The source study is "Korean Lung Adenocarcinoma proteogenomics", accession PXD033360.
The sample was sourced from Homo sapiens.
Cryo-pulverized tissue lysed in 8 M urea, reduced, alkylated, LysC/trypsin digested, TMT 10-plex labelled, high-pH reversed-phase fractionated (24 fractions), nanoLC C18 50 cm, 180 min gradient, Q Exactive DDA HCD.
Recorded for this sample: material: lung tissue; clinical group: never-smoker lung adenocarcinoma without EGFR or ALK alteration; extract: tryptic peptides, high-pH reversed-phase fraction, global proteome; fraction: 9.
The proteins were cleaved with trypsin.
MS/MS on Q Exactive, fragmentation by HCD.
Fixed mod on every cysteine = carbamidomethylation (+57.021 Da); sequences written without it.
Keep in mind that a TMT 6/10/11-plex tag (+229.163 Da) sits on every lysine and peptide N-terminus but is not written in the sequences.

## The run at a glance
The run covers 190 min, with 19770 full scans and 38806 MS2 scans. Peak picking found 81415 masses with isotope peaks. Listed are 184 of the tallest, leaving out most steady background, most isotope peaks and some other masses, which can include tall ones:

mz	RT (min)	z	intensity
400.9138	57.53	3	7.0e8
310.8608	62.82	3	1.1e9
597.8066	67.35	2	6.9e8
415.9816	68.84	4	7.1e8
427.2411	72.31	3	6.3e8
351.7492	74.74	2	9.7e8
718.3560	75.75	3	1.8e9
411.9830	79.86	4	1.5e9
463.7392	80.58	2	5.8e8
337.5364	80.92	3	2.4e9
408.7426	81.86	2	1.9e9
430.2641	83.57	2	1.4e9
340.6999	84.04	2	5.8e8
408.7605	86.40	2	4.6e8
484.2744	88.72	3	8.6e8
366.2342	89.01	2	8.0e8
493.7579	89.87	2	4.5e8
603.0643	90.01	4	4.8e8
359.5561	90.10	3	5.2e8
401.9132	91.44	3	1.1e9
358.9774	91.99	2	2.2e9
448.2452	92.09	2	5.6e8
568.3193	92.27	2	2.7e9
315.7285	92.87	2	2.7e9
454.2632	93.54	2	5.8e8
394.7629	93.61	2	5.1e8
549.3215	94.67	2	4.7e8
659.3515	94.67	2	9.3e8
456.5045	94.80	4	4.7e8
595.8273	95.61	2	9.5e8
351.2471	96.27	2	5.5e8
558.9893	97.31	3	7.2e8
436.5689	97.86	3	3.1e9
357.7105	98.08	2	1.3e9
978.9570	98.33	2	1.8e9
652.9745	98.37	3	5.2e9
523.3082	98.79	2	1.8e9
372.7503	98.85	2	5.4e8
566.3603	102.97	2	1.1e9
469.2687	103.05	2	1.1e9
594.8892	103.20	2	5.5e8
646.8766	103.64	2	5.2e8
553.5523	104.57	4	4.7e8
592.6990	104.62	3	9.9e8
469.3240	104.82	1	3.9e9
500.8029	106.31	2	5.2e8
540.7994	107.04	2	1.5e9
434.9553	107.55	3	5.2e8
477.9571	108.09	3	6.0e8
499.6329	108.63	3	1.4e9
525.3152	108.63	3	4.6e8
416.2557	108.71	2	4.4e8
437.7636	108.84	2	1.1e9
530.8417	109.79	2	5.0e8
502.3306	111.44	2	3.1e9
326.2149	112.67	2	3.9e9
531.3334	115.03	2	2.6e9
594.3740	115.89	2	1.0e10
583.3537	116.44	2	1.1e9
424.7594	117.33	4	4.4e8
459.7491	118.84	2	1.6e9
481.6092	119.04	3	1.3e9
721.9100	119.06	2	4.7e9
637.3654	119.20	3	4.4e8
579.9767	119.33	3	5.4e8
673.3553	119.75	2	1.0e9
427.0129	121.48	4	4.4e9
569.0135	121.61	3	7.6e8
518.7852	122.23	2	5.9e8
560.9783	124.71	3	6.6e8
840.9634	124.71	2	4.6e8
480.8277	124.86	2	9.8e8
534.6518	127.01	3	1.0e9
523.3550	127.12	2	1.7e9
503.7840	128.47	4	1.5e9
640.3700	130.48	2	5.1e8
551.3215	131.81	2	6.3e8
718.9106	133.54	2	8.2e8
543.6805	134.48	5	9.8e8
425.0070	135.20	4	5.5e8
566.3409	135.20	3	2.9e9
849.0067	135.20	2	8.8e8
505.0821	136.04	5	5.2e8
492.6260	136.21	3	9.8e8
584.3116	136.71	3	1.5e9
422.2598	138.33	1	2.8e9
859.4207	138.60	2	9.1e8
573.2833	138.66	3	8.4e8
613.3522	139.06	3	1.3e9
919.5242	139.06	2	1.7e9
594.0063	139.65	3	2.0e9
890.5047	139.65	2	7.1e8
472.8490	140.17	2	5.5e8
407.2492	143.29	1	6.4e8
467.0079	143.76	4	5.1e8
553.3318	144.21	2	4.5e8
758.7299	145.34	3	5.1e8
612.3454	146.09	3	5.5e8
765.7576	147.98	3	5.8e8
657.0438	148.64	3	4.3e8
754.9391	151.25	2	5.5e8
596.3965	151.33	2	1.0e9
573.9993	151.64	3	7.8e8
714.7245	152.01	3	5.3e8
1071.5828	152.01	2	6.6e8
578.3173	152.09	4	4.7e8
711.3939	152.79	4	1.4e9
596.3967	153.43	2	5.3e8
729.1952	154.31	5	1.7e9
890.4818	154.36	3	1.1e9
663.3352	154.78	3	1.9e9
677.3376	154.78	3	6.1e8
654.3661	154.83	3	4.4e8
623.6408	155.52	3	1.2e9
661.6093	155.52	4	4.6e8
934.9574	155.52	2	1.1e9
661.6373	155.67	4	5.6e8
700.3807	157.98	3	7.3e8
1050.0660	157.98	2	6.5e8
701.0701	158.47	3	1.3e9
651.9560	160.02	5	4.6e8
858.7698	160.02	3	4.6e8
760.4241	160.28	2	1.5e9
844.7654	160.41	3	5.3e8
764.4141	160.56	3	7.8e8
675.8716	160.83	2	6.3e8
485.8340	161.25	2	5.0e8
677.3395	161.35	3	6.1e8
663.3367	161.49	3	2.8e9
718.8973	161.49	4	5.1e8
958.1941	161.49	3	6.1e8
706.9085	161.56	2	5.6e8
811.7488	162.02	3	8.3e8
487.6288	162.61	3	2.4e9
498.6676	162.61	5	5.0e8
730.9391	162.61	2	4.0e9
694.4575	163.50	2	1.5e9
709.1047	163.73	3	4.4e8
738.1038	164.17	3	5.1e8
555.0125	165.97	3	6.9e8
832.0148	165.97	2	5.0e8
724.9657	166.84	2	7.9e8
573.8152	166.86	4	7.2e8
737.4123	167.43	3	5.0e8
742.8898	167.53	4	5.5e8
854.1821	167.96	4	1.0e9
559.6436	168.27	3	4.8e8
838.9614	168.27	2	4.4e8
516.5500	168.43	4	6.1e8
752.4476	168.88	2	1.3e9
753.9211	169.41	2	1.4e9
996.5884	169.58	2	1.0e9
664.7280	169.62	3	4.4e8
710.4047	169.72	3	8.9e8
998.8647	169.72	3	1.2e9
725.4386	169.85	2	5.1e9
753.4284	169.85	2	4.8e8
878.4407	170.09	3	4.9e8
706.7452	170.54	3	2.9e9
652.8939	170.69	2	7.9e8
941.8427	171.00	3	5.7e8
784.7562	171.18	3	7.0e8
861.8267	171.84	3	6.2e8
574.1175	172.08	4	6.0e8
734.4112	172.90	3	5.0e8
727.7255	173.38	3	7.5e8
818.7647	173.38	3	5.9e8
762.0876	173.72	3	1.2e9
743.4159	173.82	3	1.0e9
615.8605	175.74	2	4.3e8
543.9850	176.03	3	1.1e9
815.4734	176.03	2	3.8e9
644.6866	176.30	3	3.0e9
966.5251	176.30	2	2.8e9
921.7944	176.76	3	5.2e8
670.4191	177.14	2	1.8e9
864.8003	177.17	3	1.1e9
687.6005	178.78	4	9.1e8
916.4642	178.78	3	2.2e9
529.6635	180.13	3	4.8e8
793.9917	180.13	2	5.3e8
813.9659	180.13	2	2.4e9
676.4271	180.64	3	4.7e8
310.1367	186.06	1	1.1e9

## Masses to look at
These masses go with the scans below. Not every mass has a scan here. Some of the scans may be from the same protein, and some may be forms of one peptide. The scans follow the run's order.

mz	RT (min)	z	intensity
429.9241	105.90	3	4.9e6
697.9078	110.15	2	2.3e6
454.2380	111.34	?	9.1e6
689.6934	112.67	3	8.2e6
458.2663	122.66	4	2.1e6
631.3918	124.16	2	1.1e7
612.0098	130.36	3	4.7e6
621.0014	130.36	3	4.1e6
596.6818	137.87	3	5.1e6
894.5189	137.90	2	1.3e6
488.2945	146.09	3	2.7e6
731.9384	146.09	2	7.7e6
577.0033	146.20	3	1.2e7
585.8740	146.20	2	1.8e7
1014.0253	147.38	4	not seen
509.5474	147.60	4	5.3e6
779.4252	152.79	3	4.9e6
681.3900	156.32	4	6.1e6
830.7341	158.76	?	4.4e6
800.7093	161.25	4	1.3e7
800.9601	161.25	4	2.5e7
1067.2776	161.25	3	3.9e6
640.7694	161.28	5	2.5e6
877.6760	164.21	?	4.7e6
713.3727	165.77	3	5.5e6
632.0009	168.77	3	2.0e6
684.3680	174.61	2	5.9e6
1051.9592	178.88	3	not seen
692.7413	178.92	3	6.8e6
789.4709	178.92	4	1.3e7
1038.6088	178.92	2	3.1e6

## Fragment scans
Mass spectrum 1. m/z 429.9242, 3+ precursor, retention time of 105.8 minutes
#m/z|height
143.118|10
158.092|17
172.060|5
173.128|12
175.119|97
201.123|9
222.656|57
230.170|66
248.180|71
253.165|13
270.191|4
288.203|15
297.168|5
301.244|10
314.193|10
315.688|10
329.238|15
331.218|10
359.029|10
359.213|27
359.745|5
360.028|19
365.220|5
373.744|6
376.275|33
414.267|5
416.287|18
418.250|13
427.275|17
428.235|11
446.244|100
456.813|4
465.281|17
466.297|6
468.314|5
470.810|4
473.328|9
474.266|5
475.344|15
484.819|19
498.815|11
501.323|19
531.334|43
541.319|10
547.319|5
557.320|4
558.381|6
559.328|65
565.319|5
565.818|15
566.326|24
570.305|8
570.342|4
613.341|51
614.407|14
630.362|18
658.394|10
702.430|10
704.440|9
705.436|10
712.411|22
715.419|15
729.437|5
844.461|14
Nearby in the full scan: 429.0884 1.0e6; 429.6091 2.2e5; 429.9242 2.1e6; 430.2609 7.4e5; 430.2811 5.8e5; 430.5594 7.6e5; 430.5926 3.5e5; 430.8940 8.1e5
Matched peaks: y1-NH3 (158.092), int SI-CO (173.128), y1 (175.119), int SI (201.123), y3²⁺ (222.656), tag ion (230.170), int IR (270.191), y2-NH3 (314.193), y5²⁺ (315.688), y2 (331.218), b1 (359.213), y6²⁺ (365.220), a2 (418.250), y3-NH3 (427.275), b2-H2O (428.235), b2 (446.244), y8²⁺ (465.281), a3 (531.334), b3-H2O (541.319), b3 (559.328), y5-NH3 (613.341), y5 (630.362), b4 (658.394), y6-NH3 (712.411), b5 (715.419), y6 (729.437), b6 (844.461)
First choice: ESIVGEIRR (prob. 99%)
Protein: Protein ITPRID2 (ITPRID2, P28290)

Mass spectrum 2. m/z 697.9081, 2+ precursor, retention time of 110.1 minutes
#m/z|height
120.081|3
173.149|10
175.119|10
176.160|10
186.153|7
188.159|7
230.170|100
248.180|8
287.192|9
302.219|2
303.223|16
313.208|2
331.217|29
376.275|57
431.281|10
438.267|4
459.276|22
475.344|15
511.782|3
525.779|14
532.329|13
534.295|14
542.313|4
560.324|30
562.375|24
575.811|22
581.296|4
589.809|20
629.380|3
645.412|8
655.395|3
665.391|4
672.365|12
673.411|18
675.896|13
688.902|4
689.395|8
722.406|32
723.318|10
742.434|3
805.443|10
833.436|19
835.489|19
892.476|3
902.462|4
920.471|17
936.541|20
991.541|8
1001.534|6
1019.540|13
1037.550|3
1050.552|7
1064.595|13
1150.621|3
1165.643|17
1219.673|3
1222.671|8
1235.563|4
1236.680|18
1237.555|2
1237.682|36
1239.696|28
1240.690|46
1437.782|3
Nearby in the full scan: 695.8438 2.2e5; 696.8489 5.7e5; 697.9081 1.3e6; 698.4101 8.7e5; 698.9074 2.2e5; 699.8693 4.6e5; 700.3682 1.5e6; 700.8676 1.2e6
Matched peaks: tag ion (230.170), a1 (303.223), b1 (331.217), y1 (376.275), a2 (431.281), b2 (459.276), y2 (475.344), a3 (532.329), b3-H2O (542.313), b3 (560.324), y3 (562.375), a4 (645.412), b4-H2O (655.395), b4 (673.411), parent-H2O²⁺ (688.902), parent-NH3²⁺ (689.395), y4 (722.406), a5 (805.443), b5 (833.436), y5 (835.489), a6 (892.476), b6-H2O (902.462), b6 (920.471), y6 (936.541), a7 (991.541), b7-H2O (1001.534), b7 (1019.540), y7 (1064.595)
First choice: TQTLCSVK (prob. 99%)
Protein: Microtubule-actin cross-linking factor 1, isoforms 1/2/3/4/5 (MACF1, Q9UPN3)

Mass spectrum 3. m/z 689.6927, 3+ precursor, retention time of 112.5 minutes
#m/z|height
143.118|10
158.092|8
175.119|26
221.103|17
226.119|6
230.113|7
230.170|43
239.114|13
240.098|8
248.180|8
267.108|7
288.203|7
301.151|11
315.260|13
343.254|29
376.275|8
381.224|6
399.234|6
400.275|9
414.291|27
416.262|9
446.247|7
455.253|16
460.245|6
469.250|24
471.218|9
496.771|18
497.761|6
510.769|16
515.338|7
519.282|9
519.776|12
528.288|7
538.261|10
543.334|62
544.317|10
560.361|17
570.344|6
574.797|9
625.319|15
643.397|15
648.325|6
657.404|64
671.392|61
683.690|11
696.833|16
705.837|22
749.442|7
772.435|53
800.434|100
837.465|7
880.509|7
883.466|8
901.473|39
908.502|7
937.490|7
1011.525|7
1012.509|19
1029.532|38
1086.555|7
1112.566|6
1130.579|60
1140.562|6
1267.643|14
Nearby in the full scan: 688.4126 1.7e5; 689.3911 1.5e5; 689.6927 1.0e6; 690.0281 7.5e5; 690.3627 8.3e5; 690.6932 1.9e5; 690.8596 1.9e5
Matched peaks: y1-NH3 (158.092), y1 (175.119), int HT-H2O (221.103), int TQ (230.113), tag ion (230.170), int HT (239.114), int EH (267.108), y2 (288.203), a1 (315.260), b1 (343.254), y3-NH3 (399.234), b2 (414.291), y3 (416.262), b6-H2O²⁺ (460.245), b6²⁺ (469.250), b7-H2O²⁺ (510.769), a3 (515.338), b7²⁺ (519.776), b3 (543.334), y4 (544.317), b8-H2O²⁺ (574.797), y10-H2O²⁺ (625.319), a4 (643.397), b9²⁺ (648.325), y5 (657.404), b4 (671.392), parent-H2O³⁺ (683.690), b10-H2O²⁺ (696.833), b10²⁺ (705.837), y6 (772.435), b5 (800.434), y7-H2O (883.466), y7 (901.473), b6 (937.490), y8-H2O (1011.525), y8-NH3 (1012.509), y8 (1029.532), y9-H2O (1112.566), y9 (1130.579), y10 (1267.643)
First choice: IAEQEHTQEDLQQLR (prob. 99%)
Protein: Microtubule-actin cross-linking factor 1, isoforms 1/2/3/4/5 (MACF1, Q9UPN3)

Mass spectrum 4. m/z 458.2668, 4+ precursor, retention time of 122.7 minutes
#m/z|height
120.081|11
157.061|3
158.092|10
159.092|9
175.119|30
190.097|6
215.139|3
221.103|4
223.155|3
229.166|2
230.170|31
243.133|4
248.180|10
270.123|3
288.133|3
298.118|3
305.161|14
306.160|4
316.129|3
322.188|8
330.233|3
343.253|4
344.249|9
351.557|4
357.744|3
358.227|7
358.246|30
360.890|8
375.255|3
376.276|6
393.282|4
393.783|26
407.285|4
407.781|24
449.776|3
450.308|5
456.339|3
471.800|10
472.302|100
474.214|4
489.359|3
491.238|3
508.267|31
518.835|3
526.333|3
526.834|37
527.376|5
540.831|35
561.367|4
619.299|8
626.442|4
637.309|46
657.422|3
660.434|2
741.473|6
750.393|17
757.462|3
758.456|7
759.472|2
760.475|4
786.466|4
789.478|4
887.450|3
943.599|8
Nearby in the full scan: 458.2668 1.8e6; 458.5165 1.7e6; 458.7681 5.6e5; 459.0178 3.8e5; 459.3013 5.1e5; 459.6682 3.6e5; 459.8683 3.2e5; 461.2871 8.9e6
Matched peaks: imm F (120.081), y1-NH3 (158.092), imm W (159.092), y1 (175.119), int IE-CO (215.139), tag ion (230.170), int IE (243.133), int EW-CO (288.133), int EW-H2O (298.118), y2-NH3 (305.161), int EW (316.129), y2 (322.188), a1 (330.233), b1 (358.227), b2²⁺ (358.246), b5³⁺ (360.890), b3²⁺ (407.781), b4²⁺ (472.302), y3-NH3 (491.238), y3 (508.267), b5²⁺ (540.831), y4-H2O (619.299), y4 (637.309), y5 (750.393), y6 (887.450), b4 (943.599)
First choice: QKVEHIEWFR (prob. 99%)
Protein: Small ribosomal subunit protein mS31 (MRPS31, Q92665)

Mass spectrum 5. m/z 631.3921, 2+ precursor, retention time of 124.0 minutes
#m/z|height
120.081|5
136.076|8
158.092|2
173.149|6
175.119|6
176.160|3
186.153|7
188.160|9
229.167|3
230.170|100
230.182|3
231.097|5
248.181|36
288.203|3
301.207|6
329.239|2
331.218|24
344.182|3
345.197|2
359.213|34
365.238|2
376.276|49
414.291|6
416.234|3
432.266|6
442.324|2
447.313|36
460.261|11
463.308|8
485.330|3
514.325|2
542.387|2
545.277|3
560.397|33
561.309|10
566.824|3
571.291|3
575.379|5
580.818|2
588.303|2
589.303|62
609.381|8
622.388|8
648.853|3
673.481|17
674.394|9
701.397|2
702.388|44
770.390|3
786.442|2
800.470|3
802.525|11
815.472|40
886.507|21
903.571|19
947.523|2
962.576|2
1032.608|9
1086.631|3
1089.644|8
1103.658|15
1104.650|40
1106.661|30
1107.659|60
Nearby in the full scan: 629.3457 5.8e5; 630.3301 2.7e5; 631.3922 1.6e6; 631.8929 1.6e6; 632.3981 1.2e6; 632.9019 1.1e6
Matched peaks: tag ion (230.170), int TE (231.097), a1 (331.218), int TEI (344.182), b1 (359.213), y1 (376.276), a2 (432.266), y2 (447.313), b2 (460.261), y3-H2O (542.387), y3 (560.397), a3 (561.309), b3-H2O (571.291), b3 (589.303), parent-H2O²⁺ (622.388), y4 (673.481), a4 (674.394), b4 (702.388), y5 (802.525), b5 (815.472), b6 (886.507), y6 (903.571)
First choice: ETEILAK (prob. 99%)
Protein: Microtubule-actin cross-linking factor 1, isoforms 1/2/3/4/5 (MACF1, Q9UPN3)

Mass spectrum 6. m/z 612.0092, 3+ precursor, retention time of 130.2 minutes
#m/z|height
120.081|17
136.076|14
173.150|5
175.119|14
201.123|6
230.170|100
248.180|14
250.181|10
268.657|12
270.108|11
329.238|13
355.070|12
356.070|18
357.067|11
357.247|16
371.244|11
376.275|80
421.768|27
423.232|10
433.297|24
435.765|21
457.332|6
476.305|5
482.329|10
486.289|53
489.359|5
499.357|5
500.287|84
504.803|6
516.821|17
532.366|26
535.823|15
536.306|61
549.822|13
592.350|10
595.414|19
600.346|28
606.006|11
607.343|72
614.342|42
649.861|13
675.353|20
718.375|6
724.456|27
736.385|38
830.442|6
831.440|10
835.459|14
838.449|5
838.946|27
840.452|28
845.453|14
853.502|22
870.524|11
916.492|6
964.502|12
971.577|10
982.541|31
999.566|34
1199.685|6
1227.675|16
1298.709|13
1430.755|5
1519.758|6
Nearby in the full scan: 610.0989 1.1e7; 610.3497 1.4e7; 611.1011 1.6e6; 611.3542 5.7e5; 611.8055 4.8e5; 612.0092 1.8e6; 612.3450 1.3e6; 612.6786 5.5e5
Matched peaks: tag ion (230.170), b2²⁺ (250.181), y2²⁺ (268.657), b4²⁺ (371.244), y1 (376.275), b5²⁺ (435.765), b2-NH3 (482.329), b2 (499.357), b6²⁺ (500.287), y2 (536.306), b7²⁺ (549.822), b3-NH3 (595.414), parent-H2O³⁺ (606.006), y3 (607.343), b8²⁺ (614.342), b9²⁺ (649.861), y4-H2O (718.375), b4-NH3 (724.456), y4 (736.385), y5 (835.459), b5-NH3 (853.502), b5 (870.524), y6 (964.502), a6 (971.577), b6-NH3 (982.541), b6 (999.566), a8 (1199.685), b8 (1227.675), b9 (1298.709)
First choice: LRLEEEVEACK (prob. 99%)
Protein: Microtubule-actin cross-linking factor 1, isoforms 1/2/3/4/5 (MACF1, Q9UPN3)

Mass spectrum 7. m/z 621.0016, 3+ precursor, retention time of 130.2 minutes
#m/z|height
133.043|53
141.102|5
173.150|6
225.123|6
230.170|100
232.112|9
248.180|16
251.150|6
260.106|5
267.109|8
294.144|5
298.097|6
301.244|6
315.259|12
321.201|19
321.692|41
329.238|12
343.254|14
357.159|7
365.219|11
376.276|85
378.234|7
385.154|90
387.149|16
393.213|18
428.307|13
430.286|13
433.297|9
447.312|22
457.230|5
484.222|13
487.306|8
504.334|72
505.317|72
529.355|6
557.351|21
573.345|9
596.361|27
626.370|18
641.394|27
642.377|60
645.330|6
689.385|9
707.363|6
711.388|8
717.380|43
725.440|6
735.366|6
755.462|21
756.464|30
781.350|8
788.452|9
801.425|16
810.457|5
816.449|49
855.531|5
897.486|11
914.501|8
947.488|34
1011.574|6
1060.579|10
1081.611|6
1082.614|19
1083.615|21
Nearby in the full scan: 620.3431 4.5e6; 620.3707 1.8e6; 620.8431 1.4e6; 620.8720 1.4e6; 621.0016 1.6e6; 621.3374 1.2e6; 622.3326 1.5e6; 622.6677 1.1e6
Matched peaks: imm C(cam) (133.043), tag ion (230.170), a1 (301.244), y4²⁺ (321.201), b1 (329.238), y1 (376.276), b2 (428.307), y2-NH3 (430.286), y2 (447.312), y3-NH3 (487.306), y3 (504.334), a3 (529.355), b3 (557.351), y4 (641.394), a4 (689.385), b4 (717.380), a5 (788.452), y5 (801.425), b5 (816.449), y6-NH3 (897.486), y6 (914.501), b6 (947.488), b7 (1060.579)
First choice: VVECVMLCHGAK (prob. 99%)
Protein: Long-chain-fatty-acid--CoA ligase 1 (ACSL1, P33121)

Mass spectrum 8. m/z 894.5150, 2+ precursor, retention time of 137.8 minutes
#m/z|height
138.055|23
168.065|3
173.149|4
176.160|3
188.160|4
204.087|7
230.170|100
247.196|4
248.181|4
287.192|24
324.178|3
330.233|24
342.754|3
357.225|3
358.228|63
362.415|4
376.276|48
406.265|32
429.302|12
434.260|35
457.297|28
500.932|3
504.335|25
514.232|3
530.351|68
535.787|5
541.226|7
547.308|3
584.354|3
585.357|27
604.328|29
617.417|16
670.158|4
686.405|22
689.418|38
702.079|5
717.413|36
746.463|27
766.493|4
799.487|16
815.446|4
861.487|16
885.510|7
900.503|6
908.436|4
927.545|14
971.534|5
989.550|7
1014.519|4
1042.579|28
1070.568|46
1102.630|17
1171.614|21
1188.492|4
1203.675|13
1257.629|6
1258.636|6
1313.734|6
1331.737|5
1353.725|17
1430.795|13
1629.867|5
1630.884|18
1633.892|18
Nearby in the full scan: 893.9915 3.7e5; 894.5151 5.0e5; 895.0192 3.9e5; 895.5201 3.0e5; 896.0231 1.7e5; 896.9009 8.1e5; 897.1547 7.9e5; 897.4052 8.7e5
Matched peaks: tag ion (230.170), a1 (330.233), b1 (358.228), y1 (376.276), a2 (429.302), b2 (457.297), y2 (504.335), b3 (585.357), y3 (617.417), b4 (686.405), y4 (746.463), b5 (799.487), y5 (861.487), parent-H2O²⁺ (885.510), b6 (927.545), y6-H2O (971.534), y6 (989.550), b7 (1042.579), y7 (1102.630), b8 (1171.614), y8 (1203.675), y9-H2O (1313.734), y9 (1331.737), y10 (1430.795)
First choice: QVQTLQDELQK (prob. 99%)
Protein: Microtubule-actin cross-linking factor 1, isoforms 1/2/3/4/5 (MACF1, Q9UPN3)

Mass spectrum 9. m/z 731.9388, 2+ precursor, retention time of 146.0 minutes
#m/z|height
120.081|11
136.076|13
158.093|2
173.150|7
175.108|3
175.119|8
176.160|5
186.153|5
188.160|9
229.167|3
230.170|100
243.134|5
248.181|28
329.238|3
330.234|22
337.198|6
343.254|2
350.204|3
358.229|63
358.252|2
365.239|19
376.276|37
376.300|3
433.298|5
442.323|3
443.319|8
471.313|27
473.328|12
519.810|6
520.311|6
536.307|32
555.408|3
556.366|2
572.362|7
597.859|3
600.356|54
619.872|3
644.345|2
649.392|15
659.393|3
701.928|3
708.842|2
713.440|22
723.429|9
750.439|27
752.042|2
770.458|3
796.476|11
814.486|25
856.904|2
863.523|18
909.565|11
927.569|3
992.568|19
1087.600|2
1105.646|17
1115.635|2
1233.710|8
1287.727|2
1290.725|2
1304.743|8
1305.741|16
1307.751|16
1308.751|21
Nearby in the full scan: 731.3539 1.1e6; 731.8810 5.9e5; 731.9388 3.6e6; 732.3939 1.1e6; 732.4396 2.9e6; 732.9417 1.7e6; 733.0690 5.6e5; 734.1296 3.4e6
Matched peaks: tag ion (230.170), int IE (243.134), a1 (330.234), b1 (358.229), y1 (376.276), a2 (443.319), b2 (471.313), y2 (536.307), a3 (572.362), b3 (600.356), y3 (649.392), b4 (713.440), parent-NH3²⁺ (723.429), y4 (750.439), b5-H2O (796.476), b5 (814.486), y5 (863.523), b6-H2O (909.565), b6 (927.569), y6 (992.568), b7 (1087.600), y7 (1105.646)
First choice: QIEITICK (prob. 99%)
Protein: Microtubule-actin cross-linking factor 1, isoforms 1/2/3/4/5 (MACF1, Q9UPN3)

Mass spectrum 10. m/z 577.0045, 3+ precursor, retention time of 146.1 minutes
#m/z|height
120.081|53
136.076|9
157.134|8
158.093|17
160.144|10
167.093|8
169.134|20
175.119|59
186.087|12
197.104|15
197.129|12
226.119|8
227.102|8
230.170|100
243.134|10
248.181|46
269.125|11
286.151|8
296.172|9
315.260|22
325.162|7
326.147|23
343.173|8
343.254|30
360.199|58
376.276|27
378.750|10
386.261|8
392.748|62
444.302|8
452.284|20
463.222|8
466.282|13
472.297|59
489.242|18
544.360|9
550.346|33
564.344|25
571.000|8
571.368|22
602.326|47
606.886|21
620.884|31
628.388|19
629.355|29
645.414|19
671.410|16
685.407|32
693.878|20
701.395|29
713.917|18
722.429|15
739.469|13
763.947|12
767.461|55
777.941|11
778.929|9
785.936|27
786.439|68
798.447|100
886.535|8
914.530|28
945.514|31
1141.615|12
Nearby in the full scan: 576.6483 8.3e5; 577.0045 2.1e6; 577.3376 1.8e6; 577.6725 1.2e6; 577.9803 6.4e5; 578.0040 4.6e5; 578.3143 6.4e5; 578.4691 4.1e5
Matched peaks: imm F (120.081), y1-NH3 (158.093), int PV-CO (169.134), y1 (175.119), int GQ (186.087), int PV (197.129), tag ion (230.170), int LE (243.134), y2-NH3 (286.151), a1 (315.260), y3-NH3 (343.173), b1 (343.254), y3 (360.199), b5²⁺ (392.748), a2 (444.302), b6²⁺ (466.282), b2 (472.297), y4 (489.242), b8²⁺ (564.344), parent-H2O³⁺ (571.000), b3 (571.368), y5 (602.326), b9²⁺ (620.884), b4 (628.388), y11²⁺ (629.355), b10²⁺ (685.407), y12²⁺ (693.878), y6 (701.395), b11²⁺ (713.917), b5-NH3 (767.461), b12²⁺ (777.941), y7 (798.447), b6-NH3 (914.530), y8 (945.514), y10-NH3 (1141.615)
First choice: IEVGRFPVLEGQR (prob. 99%)
Protein: Sulfhydryl oxidase 1 (QSOX1, O00391)

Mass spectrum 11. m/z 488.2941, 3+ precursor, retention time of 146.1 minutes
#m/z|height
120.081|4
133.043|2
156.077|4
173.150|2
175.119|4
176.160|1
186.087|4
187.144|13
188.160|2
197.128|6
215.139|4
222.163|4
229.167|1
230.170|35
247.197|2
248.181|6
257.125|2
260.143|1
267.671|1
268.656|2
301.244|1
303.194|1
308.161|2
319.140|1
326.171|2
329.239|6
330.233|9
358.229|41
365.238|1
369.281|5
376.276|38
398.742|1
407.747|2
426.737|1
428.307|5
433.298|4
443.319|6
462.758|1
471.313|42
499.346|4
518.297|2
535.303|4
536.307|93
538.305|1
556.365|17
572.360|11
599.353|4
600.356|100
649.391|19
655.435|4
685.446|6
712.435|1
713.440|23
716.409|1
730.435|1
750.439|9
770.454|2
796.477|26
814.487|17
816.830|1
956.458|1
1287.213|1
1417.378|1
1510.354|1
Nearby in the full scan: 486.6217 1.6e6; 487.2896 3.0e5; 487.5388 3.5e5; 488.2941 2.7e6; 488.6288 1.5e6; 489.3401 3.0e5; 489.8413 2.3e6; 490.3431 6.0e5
Same neutral mass as scan 9, at another charge and at about the same time. Recurring here: scan 9's b2, b3, b4, b5, y1, y2, y3 and y4.
Matched peaks: imm C(cam) (133.043), int IT-CO (187.144), int IT-H2O (197.128), int IT (215.139), tag ion (230.170), y2-NH3²⁺ (260.143), y2²⁺ (268.656), a1 (330.233), b1 (358.229), y1 (376.276), a2 (443.319), b2 (471.313), y2-H2O (518.297), y2 (536.307), a3 (572.360), b3 (600.356), y3 (649.391), a4 (685.446), b4 (713.440), y4 (750.439), b5-H2O (796.477), b5 (814.487)
First choice: QIEITICK (prob. 99%)
Protein: Microtubule-actin cross-linking factor 1, isoforms 1/2/3/4/5 (MACF1, Q9UPN3)

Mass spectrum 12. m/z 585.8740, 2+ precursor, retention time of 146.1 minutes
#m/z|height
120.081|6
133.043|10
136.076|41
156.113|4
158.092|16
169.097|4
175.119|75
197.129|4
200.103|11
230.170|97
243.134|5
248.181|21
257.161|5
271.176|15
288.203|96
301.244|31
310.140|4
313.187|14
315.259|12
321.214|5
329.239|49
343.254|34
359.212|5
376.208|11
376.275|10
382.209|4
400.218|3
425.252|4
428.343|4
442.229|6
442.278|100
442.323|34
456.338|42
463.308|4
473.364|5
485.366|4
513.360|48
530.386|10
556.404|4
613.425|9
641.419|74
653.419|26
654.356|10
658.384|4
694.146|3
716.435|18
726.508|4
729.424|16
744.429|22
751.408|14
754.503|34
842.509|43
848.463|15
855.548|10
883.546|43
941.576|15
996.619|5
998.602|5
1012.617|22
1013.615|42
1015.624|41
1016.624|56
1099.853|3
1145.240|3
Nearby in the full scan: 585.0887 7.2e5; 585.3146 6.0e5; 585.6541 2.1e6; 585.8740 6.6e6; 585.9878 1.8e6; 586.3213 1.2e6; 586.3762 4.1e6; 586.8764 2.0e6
Matched peaks: y1-NH3 (158.092), y1 (175.119), int AQ (200.103), tag ion (230.170), int LE (243.134), y2-NH3 (271.176), y2 (288.203), a1 (301.244), int IAQ (313.187), b1 (329.239), y3-NH3 (400.218), int AQLE (442.229), b2 (442.323), a3 (485.366), b3 (513.360), a4 (613.425), b4 (641.419), y5 (658.384), a5 (726.508), y6 (729.424), b5 (754.503), y7 (842.509), a6 (855.548), b6 (883.546)
First choice: VIAQLEIR (prob. 99%)
Protein: Microtubule-actin cross-linking factor 1, isoforms 1/2/3/4/5 (MACF1, Q9UPN3)
Another precursor seems to contribute: LLQCYPPPDPAVR [z=3] - y4 (442.278), b2 (456.338), y6 (654.356), b4 (744.429), y7 (751.408), y8 (848.463)

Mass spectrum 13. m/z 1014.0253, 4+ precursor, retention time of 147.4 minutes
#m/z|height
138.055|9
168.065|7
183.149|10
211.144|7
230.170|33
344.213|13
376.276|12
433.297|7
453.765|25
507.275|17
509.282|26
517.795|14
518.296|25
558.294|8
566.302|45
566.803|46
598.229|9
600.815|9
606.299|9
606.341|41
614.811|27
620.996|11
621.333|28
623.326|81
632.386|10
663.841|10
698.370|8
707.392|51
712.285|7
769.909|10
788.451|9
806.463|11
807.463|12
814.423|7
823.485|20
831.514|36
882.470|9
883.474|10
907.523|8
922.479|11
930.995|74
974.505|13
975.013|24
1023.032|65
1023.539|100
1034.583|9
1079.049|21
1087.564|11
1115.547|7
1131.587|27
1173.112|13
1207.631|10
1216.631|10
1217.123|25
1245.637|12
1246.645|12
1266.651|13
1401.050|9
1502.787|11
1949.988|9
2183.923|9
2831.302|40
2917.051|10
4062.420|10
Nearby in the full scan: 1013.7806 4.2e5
Matched peaks: tag ion (230.170), b1 (344.213), y1 (376.276), y2 (433.297), b2 (507.275), int PPQCD (598.229), b3 (606.341), y14³⁺ (620.996), y14³⁺ iso1 (621.333), y9²⁺ (632.386), b4 (707.392), y11²⁺ (769.909), b5-H2O (788.451), b5 (806.463), b5 iso1 (807.463), y6 (831.514), y13²⁺ (882.470), y14-NH3²⁺ (922.479), y14²⁺ (930.995), y15²⁺ (974.505), y15²⁺ iso1 (975.013), y16²⁺ (1023.032), y16²⁺ iso1 (1023.539), y17-NH3²⁺ (1079.049), y17²⁺ (1087.564), y28³⁺ (1115.547), y20-NH3²⁺ (1207.631), b9-CH4SO (1245.637), b9-CH4SO iso1 (1246.645), y21²⁺ (1266.651)
First choice: NYVTVM[Oxidation]QNNPLTSGLEPSPPQCDYIRPSLTGK at M+2 (prob. 90%) / NYVTVMQNNP[Oxidation]LTSGLEPSPPQCDYIRPSLTGK at M+2 (prob. 5%)
The fragments leave the site open.
Protein: SH2/SH3 adapter protein NCK1 (NCK1, P16333)

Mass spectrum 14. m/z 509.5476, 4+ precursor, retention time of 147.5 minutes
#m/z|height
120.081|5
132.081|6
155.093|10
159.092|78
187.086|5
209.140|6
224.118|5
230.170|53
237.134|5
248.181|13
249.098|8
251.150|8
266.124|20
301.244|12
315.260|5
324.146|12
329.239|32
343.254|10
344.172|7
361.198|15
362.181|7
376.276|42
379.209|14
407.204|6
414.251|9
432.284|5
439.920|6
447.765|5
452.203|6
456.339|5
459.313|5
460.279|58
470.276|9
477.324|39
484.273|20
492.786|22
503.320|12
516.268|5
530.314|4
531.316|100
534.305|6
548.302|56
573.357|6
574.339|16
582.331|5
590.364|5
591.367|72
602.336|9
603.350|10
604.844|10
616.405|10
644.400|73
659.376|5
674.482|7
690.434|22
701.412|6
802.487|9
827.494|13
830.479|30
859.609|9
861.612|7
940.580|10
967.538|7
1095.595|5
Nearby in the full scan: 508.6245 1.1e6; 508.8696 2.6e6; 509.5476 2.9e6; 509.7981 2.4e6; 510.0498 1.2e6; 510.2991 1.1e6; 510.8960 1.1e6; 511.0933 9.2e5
Matched peaks: imm W (159.092), int HV-CO (209.140), tag ion (230.170), int HV (237.134), int LH (251.150), int HQ (266.124), a1 (301.244), int WH (324.146), b1 (329.239), y1 (376.276), int HQL (379.209), y5²⁺ (414.251), a2 (432.284), int WHQ (452.203), y2-H2O (459.313), b2 (460.279), y2 (477.324), b6²⁺ (484.273), a3 (503.320), int HQLH (516.268), b3 (531.316), b7²⁺ (548.302), y3-H2O (573.357), y3-NH3 (574.339), y3 (591.367), y8²⁺ (603.350), b8²⁺ (604.844), a4 (616.405), b4 (644.400), y4 (690.434), a5 (802.487), y5 (827.494), b5 (830.479), y6 (940.580), b6 (967.538), b7 (1095.595)
First choice: VMALWHQLHVNTK (prob. 99%)
Protein: Microtubule-actin cross-linking factor 1, isoforms 1/2/3/4/5 (MACF1, Q9UPN3)

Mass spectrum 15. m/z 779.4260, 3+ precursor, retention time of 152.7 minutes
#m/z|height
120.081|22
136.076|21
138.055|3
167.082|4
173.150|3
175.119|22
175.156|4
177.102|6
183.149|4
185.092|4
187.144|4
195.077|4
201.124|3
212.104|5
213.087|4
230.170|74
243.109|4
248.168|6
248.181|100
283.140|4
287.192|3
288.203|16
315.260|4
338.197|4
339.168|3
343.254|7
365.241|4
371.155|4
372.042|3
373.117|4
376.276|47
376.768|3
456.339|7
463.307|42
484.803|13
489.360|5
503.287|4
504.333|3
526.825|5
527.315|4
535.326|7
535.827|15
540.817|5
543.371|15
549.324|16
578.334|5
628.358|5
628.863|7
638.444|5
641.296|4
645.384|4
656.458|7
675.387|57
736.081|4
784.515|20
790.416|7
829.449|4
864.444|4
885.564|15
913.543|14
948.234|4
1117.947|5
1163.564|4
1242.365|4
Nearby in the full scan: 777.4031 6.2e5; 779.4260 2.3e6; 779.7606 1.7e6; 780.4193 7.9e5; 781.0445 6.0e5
Matched peaks: tag ion (230.170), a1 (315.260), y4²⁺ (338.197), b1 (343.254), y1 (376.276), b2 (456.339), y2 (463.307), b3 (543.371), y3 (578.334), b4-H2O (638.444), b4 (656.458), y4 (675.387), b5 (784.515), y5 (790.416), b6-H2O (913.543)
First choice: LISLQM[Oxidation]ETTGLIDPDSK at M+1 (prob. 85%) / other (prob. 15%)
Protein: Microtubule-actin cross-linking factor 1, isoforms 1/2/3/4/5 (MACF1, Q9UPN3)

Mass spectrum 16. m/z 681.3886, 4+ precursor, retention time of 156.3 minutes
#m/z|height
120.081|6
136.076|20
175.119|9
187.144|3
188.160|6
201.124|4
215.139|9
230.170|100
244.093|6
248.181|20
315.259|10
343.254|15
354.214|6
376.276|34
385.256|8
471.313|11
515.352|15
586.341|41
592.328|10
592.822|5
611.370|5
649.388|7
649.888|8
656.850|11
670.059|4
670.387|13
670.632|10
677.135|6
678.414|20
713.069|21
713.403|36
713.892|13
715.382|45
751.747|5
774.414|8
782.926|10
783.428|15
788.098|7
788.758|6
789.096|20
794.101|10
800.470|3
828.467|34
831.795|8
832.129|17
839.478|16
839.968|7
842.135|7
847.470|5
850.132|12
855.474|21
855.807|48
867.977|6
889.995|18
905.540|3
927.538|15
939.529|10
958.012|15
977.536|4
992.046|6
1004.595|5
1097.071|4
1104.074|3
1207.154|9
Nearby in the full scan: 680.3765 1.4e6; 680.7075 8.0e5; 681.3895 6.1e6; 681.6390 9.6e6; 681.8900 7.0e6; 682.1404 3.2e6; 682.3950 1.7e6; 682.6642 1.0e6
Matched peaks: imm Y (136.076), int TL-CO (187.144), int VT (201.124), int TL (215.139), tag ion (230.170), int QD (244.093), a1 (315.259), b1 (343.254), y1 (376.276), b2 (471.313), y2-NH3 (515.352), b3 (586.341), y7²⁺ (592.328), b9²⁺ (649.388), b9²⁺ iso1 (649.888), y8²⁺ (656.850), y14³⁺ (670.059), parent-NH3⁴⁺ (677.135), y3-NH3 (678.414), y15³⁺ (713.069), y15³⁺ iso1 (713.403), b4 (715.382), y10-NH3²⁺ (782.926), y10-NH3²⁺ iso1 (783.428), y17³⁺ (794.101), a5 (800.470), b5 (828.467), y11-NH3²⁺ (839.478), y12-NH3²⁺ (889.995), y5-NH3 (905.540), b6 (927.538), y13-NH3²⁺ (939.529), b14²⁺ (958.012)
First choice: LQDELVTLRLECTNLYRK (prob. 99%)
Protein: Microtubule-actin cross-linking factor 1, isoforms 1/2/3/4/5 (MACF1, Q9UPN3)

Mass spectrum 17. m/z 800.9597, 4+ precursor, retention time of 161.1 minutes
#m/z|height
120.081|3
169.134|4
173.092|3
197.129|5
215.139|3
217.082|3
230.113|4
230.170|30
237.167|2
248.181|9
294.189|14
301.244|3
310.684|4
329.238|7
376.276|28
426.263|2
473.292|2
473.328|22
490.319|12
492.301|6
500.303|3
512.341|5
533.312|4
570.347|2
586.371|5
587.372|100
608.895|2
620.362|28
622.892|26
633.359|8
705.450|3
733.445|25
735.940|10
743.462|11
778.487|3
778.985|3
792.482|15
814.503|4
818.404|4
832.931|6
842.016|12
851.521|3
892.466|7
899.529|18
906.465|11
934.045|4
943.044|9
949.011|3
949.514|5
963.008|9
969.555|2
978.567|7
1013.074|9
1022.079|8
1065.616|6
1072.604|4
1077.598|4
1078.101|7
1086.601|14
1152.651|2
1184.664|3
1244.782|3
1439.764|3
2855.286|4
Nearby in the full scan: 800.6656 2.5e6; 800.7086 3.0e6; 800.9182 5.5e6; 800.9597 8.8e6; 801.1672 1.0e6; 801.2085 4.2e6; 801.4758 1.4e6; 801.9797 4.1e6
Matched peaks: int VP-CO (169.134), int TA (173.092), int VP (197.129), int LT (215.139), int SE (217.082), int TAG (230.113), tag ion (230.170), y3²⁺ (294.189), a1 (301.244), b1 (329.238), y1 (376.276), y2-NH3 (473.292), y2 (490.319), b2 (492.301), int PGK (512.341), y3-NH3 (570.347), y3 (587.372), b3 (620.362), b7²⁺ (622.892), a4 (705.450), b4 (733.445), b9²⁺ (735.940), y5 (743.462), b10²⁺ (792.482), y6 (814.503), b11²⁺ (842.016), int PGKPEI (851.521), b12²⁺ (899.529), b13-H2O²⁺ (934.045), b13²⁺ (943.044), b14-H2O²⁺ (969.555), b14²⁺ (978.567), b15-H2O²⁺ (1013.074), b15²⁺ (1022.079), b16-H2O²⁺ (1077.598), b16-H2O²⁺ iso1 (1078.101), b16²⁺ (1086.601), b18-H2O²⁺ (1184.664), b7 (1244.782)
First choice: VYQIPGKPEIVDSASELTAGVPNK at M+1 (prob. 99%)
Protein: Advanced glycosylation end product-specific receptor (AGER, Q15109)

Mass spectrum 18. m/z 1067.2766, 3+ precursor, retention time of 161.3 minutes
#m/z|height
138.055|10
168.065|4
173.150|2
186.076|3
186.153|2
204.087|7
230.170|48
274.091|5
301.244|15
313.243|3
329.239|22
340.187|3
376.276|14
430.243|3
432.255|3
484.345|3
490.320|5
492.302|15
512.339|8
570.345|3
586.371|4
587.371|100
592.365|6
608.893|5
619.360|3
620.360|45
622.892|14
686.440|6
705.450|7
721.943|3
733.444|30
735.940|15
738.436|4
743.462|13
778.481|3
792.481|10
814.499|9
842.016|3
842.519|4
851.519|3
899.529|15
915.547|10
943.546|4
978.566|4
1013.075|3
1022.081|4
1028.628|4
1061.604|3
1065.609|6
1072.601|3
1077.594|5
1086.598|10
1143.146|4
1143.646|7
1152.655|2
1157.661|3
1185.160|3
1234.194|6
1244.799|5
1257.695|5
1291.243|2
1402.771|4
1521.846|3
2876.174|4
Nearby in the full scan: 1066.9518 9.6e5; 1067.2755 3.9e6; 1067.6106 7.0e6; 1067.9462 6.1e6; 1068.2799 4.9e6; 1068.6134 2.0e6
Matched peaks: tag ion (230.170), a1 (301.244), b1 (329.239), int PEI (340.187), y1 (376.276), y2 (490.320), b2 (492.302), int PGK (512.339), y3-NH3 (570.345), y3 (587.371), a3 (592.365), b3 (620.360), b7²⁺ (622.892), y4 (686.440), a4 (705.450), b4 (733.444), b9²⁺ (735.940), int PGKPE (738.436), y5 (743.462), b10²⁺ (792.481), y6 (814.499), b11²⁺ (842.016), b11²⁺ iso1 (842.519), int PGKPEI (851.519), b12²⁺ (899.529), y7 (915.547), b14²⁺ (978.566), b15-H2O²⁺ (1013.075), b15²⁺ (1022.081), y8 (1028.628), parent-NH3³⁺ (1061.604), b16-H2O²⁺ (1077.594), b16²⁺ (1086.598), b17²⁺ (1143.146), b17²⁺ iso1 (1143.646), b18-NH3²⁺ (1185.160), y20²⁺ (1234.194), b20²⁺ (1257.695), y12 (1402.771)
First choice: VYQIPGKPEIVDSASELTAGVPNK (prob. 99%)
Protein: Advanced glycosylation end product-specific receptor (AGER, Q15109)

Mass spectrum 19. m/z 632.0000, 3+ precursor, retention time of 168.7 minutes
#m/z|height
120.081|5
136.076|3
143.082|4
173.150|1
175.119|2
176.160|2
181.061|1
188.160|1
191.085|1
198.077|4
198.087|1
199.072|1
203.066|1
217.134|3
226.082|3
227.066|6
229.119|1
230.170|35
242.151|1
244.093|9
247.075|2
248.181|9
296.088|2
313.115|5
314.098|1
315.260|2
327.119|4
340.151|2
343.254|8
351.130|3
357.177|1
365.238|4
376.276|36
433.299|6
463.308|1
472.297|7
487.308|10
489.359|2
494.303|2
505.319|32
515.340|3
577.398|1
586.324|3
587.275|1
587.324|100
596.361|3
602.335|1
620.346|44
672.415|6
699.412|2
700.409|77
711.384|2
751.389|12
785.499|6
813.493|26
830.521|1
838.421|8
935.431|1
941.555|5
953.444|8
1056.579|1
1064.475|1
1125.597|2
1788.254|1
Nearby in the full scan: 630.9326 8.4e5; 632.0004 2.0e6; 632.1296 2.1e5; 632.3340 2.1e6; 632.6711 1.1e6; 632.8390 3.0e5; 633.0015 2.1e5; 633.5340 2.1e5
Matched peaks: int DS (203.066), int DL (229.119), tag ion (230.170), int LQ (242.151), int QD (244.093), int MD (247.075), a1 (315.260), b1 (343.254), int LQD (357.177), y1 (376.276), b2 (472.297), y2-H2O (487.308), y2 (505.319), b3 (587.324), y3-H2O (602.335), y3 (620.346), a4 (672.415), b4 (700.409), y4 (751.389), a5 (785.499), b5 (813.493), y5 (838.421), y6-H2O (935.431), b6 (941.555), y6 (953.444), b7 (1056.579), y7-NH3 (1064.475), b8-H2O (1125.597)
First choice: LEDLLQDSMDEK (prob. 99%)
Protein: Microtubule-actin cross-linking factor 1, isoforms 1/2/3/4/5 (MACF1, Q9UPN3)

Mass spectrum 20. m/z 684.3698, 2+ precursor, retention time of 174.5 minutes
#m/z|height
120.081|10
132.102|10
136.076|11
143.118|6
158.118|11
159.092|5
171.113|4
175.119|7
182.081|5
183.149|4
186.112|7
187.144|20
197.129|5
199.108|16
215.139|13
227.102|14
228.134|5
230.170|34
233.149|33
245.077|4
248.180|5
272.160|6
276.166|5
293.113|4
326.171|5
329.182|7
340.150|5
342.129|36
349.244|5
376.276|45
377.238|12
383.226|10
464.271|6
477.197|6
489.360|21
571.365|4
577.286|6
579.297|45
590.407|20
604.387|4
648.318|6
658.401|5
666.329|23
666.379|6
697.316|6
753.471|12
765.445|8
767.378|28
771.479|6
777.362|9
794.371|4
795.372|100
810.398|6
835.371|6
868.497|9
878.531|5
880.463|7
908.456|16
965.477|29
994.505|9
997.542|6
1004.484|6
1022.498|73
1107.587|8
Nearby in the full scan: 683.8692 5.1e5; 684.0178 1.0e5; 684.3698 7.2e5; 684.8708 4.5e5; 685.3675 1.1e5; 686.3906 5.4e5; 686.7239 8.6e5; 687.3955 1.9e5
Matched peaks: imm F (120.081), y1 (132.102), int IG-CO (143.118), int IG (171.113), y2-H2O (215.139), int IGG (228.134), tag ion (230.170), y2 (233.149), int GIT (272.160), int GGIT (329.182), a1 (349.244), b1 (377.238), b2 (464.271), b3 (579.297), b4-H2O (648.318), b4 (666.329), a5 (767.378), b5-H2O (777.362), b5 (795.372), a6 (880.463), b6 (908.456), b7 (965.477), a8 (994.505), b8-H2O (1004.484), b8 (1022.498)
First choice: FSDSEIGGITI (prob. 90%)
Protein: Signal transducer and activator of transcription 6 (STAT6, P42226) (or a close relative)

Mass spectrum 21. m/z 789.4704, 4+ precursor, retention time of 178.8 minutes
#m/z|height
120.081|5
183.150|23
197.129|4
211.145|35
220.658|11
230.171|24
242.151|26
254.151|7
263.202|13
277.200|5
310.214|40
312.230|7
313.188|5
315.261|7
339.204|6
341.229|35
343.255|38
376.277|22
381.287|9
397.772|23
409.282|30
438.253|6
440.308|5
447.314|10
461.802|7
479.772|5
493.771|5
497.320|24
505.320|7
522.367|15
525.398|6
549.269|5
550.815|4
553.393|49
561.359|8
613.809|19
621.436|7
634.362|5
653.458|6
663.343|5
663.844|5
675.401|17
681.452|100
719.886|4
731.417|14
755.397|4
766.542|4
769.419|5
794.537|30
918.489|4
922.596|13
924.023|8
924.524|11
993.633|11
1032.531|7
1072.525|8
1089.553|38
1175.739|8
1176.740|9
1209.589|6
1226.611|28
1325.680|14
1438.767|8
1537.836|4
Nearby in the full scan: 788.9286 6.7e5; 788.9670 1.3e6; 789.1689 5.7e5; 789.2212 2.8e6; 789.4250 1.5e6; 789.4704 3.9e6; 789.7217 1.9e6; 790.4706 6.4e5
Matched peaks: int PI-CO (183.150), int PI (211.145), tag ion (230.171), int IQ (242.151), int PLV (310.214), int LVV (312.230), int LQA (313.188), a1 (315.261), int PIQ (339.204), b1 (343.255), y1 (376.277), int PLVV (409.282), b2 (440.308), y2 (447.314), int PLVVI (522.367), a3 (525.398), b3 (553.393), y3 (561.359), y9²⁺ (613.809), int PLVVIV (621.436), a4 (653.458), y10²⁺ (663.343), y10²⁺ iso1 (663.844), y4 (675.401), b4 (681.452), y11²⁺ (719.886), a5 (766.542), y12²⁺ (769.419), b5 (794.537), y6 (918.489), b6 (922.596), y15²⁺ (924.023), y15²⁺ iso1 (924.524), b7 (993.633), y7 (1032.531), y8-NH3 (1072.525), y8 (1089.553), b9-H2O (1175.739), b9-H2O iso1 (1176.740), y9-NH3 (1209.589), y9 (1226.611), y10 (1325.680), y11 (1438.767), y12 (1537.836)
First choice: LPIQLQALSLPLVVIVHGNQDNNAK at M+2 (prob. 99%)
Protein: Signal transducer and activator of transcription 6 (STAT6, P42226)

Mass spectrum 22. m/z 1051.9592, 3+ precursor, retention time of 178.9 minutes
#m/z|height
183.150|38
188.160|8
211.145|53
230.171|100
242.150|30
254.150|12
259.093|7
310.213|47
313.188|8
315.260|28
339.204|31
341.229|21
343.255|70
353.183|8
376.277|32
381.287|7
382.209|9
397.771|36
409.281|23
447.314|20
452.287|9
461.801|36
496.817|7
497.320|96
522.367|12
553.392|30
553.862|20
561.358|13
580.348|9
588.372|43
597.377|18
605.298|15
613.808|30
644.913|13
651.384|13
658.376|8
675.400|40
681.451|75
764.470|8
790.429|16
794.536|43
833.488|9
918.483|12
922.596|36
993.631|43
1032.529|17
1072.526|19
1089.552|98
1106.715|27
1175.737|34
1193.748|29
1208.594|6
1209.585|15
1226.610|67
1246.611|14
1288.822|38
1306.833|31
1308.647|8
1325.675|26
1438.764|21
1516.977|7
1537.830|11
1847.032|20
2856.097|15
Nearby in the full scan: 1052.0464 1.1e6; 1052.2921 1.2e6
Matched peaks: int PI-CO (183.150), int PI (211.145), tag ion (230.171), int IQ (242.150), int PLV (310.213), int LQA (313.188), a1 (315.260), int PIQ (339.204), b1 (343.255), y1 (376.277), int PLVV (409.281), y2 (447.314), int PIQL (452.287), int PLVVI (522.367), b3 (553.392), y3 (561.358), int PIQLQ (580.348), y9-NH3²⁺ (605.298), y9²⁺ (613.808), int PIQLQA (651.384), y4-NH3 (658.376), y4 (675.400), b4 (681.451), y5 (790.429), b5 (794.536), y6 (918.483), b6 (922.596), b7 (993.631), y7 (1032.529), y8-NH3 (1072.526), y8 (1089.552), b8 (1106.715), b9-H2O (1175.737), b9 (1193.748), y9-H2O (1208.594), y9-NH3 (1209.585), y9 (1226.610), b10-H2O (1288.822), b10 (1306.833), y10-NH3 (1308.647), y10 (1325.675), y11 (1438.764), b12 (1516.977), y12 (1537.830), y15 (1847.032)
First choice: LPIQLQALSLPLVVIVHGNQDNNAK at M+1 (prob. 99%)
Protein: Signal transducer and activator of transcription 6 (STAT6, P42226)

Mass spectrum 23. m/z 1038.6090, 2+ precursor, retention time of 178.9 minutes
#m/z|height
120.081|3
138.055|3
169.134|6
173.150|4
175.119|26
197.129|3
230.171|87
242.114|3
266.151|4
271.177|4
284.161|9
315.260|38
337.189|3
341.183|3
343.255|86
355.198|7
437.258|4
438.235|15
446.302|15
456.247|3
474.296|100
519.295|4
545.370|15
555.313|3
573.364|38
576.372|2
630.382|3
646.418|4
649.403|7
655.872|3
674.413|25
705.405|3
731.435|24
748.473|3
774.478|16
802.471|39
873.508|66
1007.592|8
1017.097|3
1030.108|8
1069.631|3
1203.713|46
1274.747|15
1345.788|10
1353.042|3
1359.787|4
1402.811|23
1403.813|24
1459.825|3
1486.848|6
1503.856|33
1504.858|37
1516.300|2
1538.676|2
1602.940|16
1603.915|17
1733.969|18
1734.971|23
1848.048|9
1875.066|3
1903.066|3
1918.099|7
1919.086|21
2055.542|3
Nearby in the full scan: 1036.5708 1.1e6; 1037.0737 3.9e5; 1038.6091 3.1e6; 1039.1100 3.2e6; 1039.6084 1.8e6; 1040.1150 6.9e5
Matched peaks: imm F (120.081), int PV-CO (169.134), y1 (175.119), int PV (197.129), tag ion (230.171), int PVS-H2O (266.151), y2-NH3 (271.177), int PVS (284.161), a1 (315.260), b1 (343.255), int APVS (355.198), a2 (446.302), int PVSAT (456.247), b2 (474.296), y4-NH3 (519.295), a3 (545.370), int PVSATV (555.313), b3 (573.364), a4 (646.418), y5 (649.403), b4 (674.413), b5 (731.435), y6 (748.473), a6 (774.478), b6 (802.471), b7 (873.508), y9 (1007.592), b9 (1069.631), y11 (1203.713), y12 (1274.747), y13 (1345.788), y14 (1402.811), y14 iso1 (1403.813), y15 (1503.856), y15 iso1 (1504.858), y17 (1733.969), y17 iso1 (1734.971)
First choice: LMVTGAAPVSATVLTFLR (prob. 99%)
Protein: Long-chain-fatty-acid--CoA ligase 1 (ACSL1, P33121)

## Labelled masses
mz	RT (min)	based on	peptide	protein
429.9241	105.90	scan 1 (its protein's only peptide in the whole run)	ESIVGEIRR	ITPRID2 (rests on one peptide)
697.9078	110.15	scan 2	TQTLCSVK	MACF1
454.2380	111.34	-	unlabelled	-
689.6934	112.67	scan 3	IAEQEHTQEDLQQLR	MACF1
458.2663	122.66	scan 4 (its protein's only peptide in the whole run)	QKVEHIEWFR	MRPS31 (rests on one peptide)
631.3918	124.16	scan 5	ETEILAK	MACF1
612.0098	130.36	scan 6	LRLEEEVEACK	MACF1
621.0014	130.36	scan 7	VVECVMLCHGAK	ACSL1
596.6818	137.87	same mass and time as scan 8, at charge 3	QVQTLQDELQK	MACF1
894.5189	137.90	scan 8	QVQTLQDELQK	MACF1
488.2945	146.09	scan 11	QIEITICK	MACF1
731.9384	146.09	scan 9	QIEITICK	MACF1
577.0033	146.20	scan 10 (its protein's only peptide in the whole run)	IEVGRFPVLEGQR	QSOX1 (rests on one peptide)
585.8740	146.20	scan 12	VIAQLEIR	MACF1
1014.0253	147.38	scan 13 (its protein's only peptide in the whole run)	NYVTVM[Oxidation]QNNPLTSGLEPSPPQCDYIRPSLTGK at M+2 (site uncertain)	NCK1 (rests on one peptide)
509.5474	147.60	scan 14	VMALWHQLHVNTK	MACF1
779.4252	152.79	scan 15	LISLQM[Oxidation]ETTGLIDPDSK at M+1	MACF1
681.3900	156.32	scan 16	LQDELVTLRLECTNLYRK	MACF1
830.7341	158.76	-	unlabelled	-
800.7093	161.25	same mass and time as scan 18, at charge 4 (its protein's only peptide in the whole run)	VYQIPGKPEIVDSASELTAGVPNK	AGER (rests on one peptide)
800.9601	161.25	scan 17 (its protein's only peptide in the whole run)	VYQIPGKPEIVDSASELTAGVPNK at M+1	AGER (rests on one peptide)
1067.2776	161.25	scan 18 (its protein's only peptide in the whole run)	VYQIPGKPEIVDSASELTAGVPNK	AGER (rests on one peptide)
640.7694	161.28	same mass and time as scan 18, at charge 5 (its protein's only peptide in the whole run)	VYQIPGKPEIVDSASELTAGVPNK	AGER (rests on one peptide)
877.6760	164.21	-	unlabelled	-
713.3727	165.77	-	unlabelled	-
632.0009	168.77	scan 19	LEDLLQDSMDEK	MACF1
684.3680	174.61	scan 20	FSDSEIGGITI	STAT6 (or a close relative)
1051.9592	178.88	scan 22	LPIQLQALSLPLVVIVHGNQDNNAK at M+1	STAT6
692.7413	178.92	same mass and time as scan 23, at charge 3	LMVTGAAPVSATVLTFLR	ACSL1
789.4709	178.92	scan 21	LPIQLQALSLPLVVIVHGNQDNNAK at M+2	STAT6
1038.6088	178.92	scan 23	LMVTGAAPVSATVLTFLR	ACSL1

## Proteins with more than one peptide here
- Scans 2, 3, 5, 6, 8, 9, 11, 12, 14, 15, 16 and 19: 11 peptides of Microtubule-actin cross-linking factor 1, isoforms 1/2/3/4/5 (MACF1, Q9UPN3). These scans cover residues 361-367, 512-529, 824-835, 881-888, 943-955, 1016-1026, 1091-1105, 1259-1266, 2383-2390, 2464-2480 and 3876-3886 of its 7388 residues.
- Scans 7 and 23: 2 peptides of Long-chain-fatty-acid--CoA ligase 1 (ACSL1, P33121). These scans cover residues 329-340 and 430-447 of its 698 residues.
- Scans 20, 21 and 22: 2 peptides of Signal transducer and activator of transcription 6 (STAT6, P42226). These scans cover residues 399-423 and 563-573 of its 847 residues. 1 of the peptides could also come from a close relative.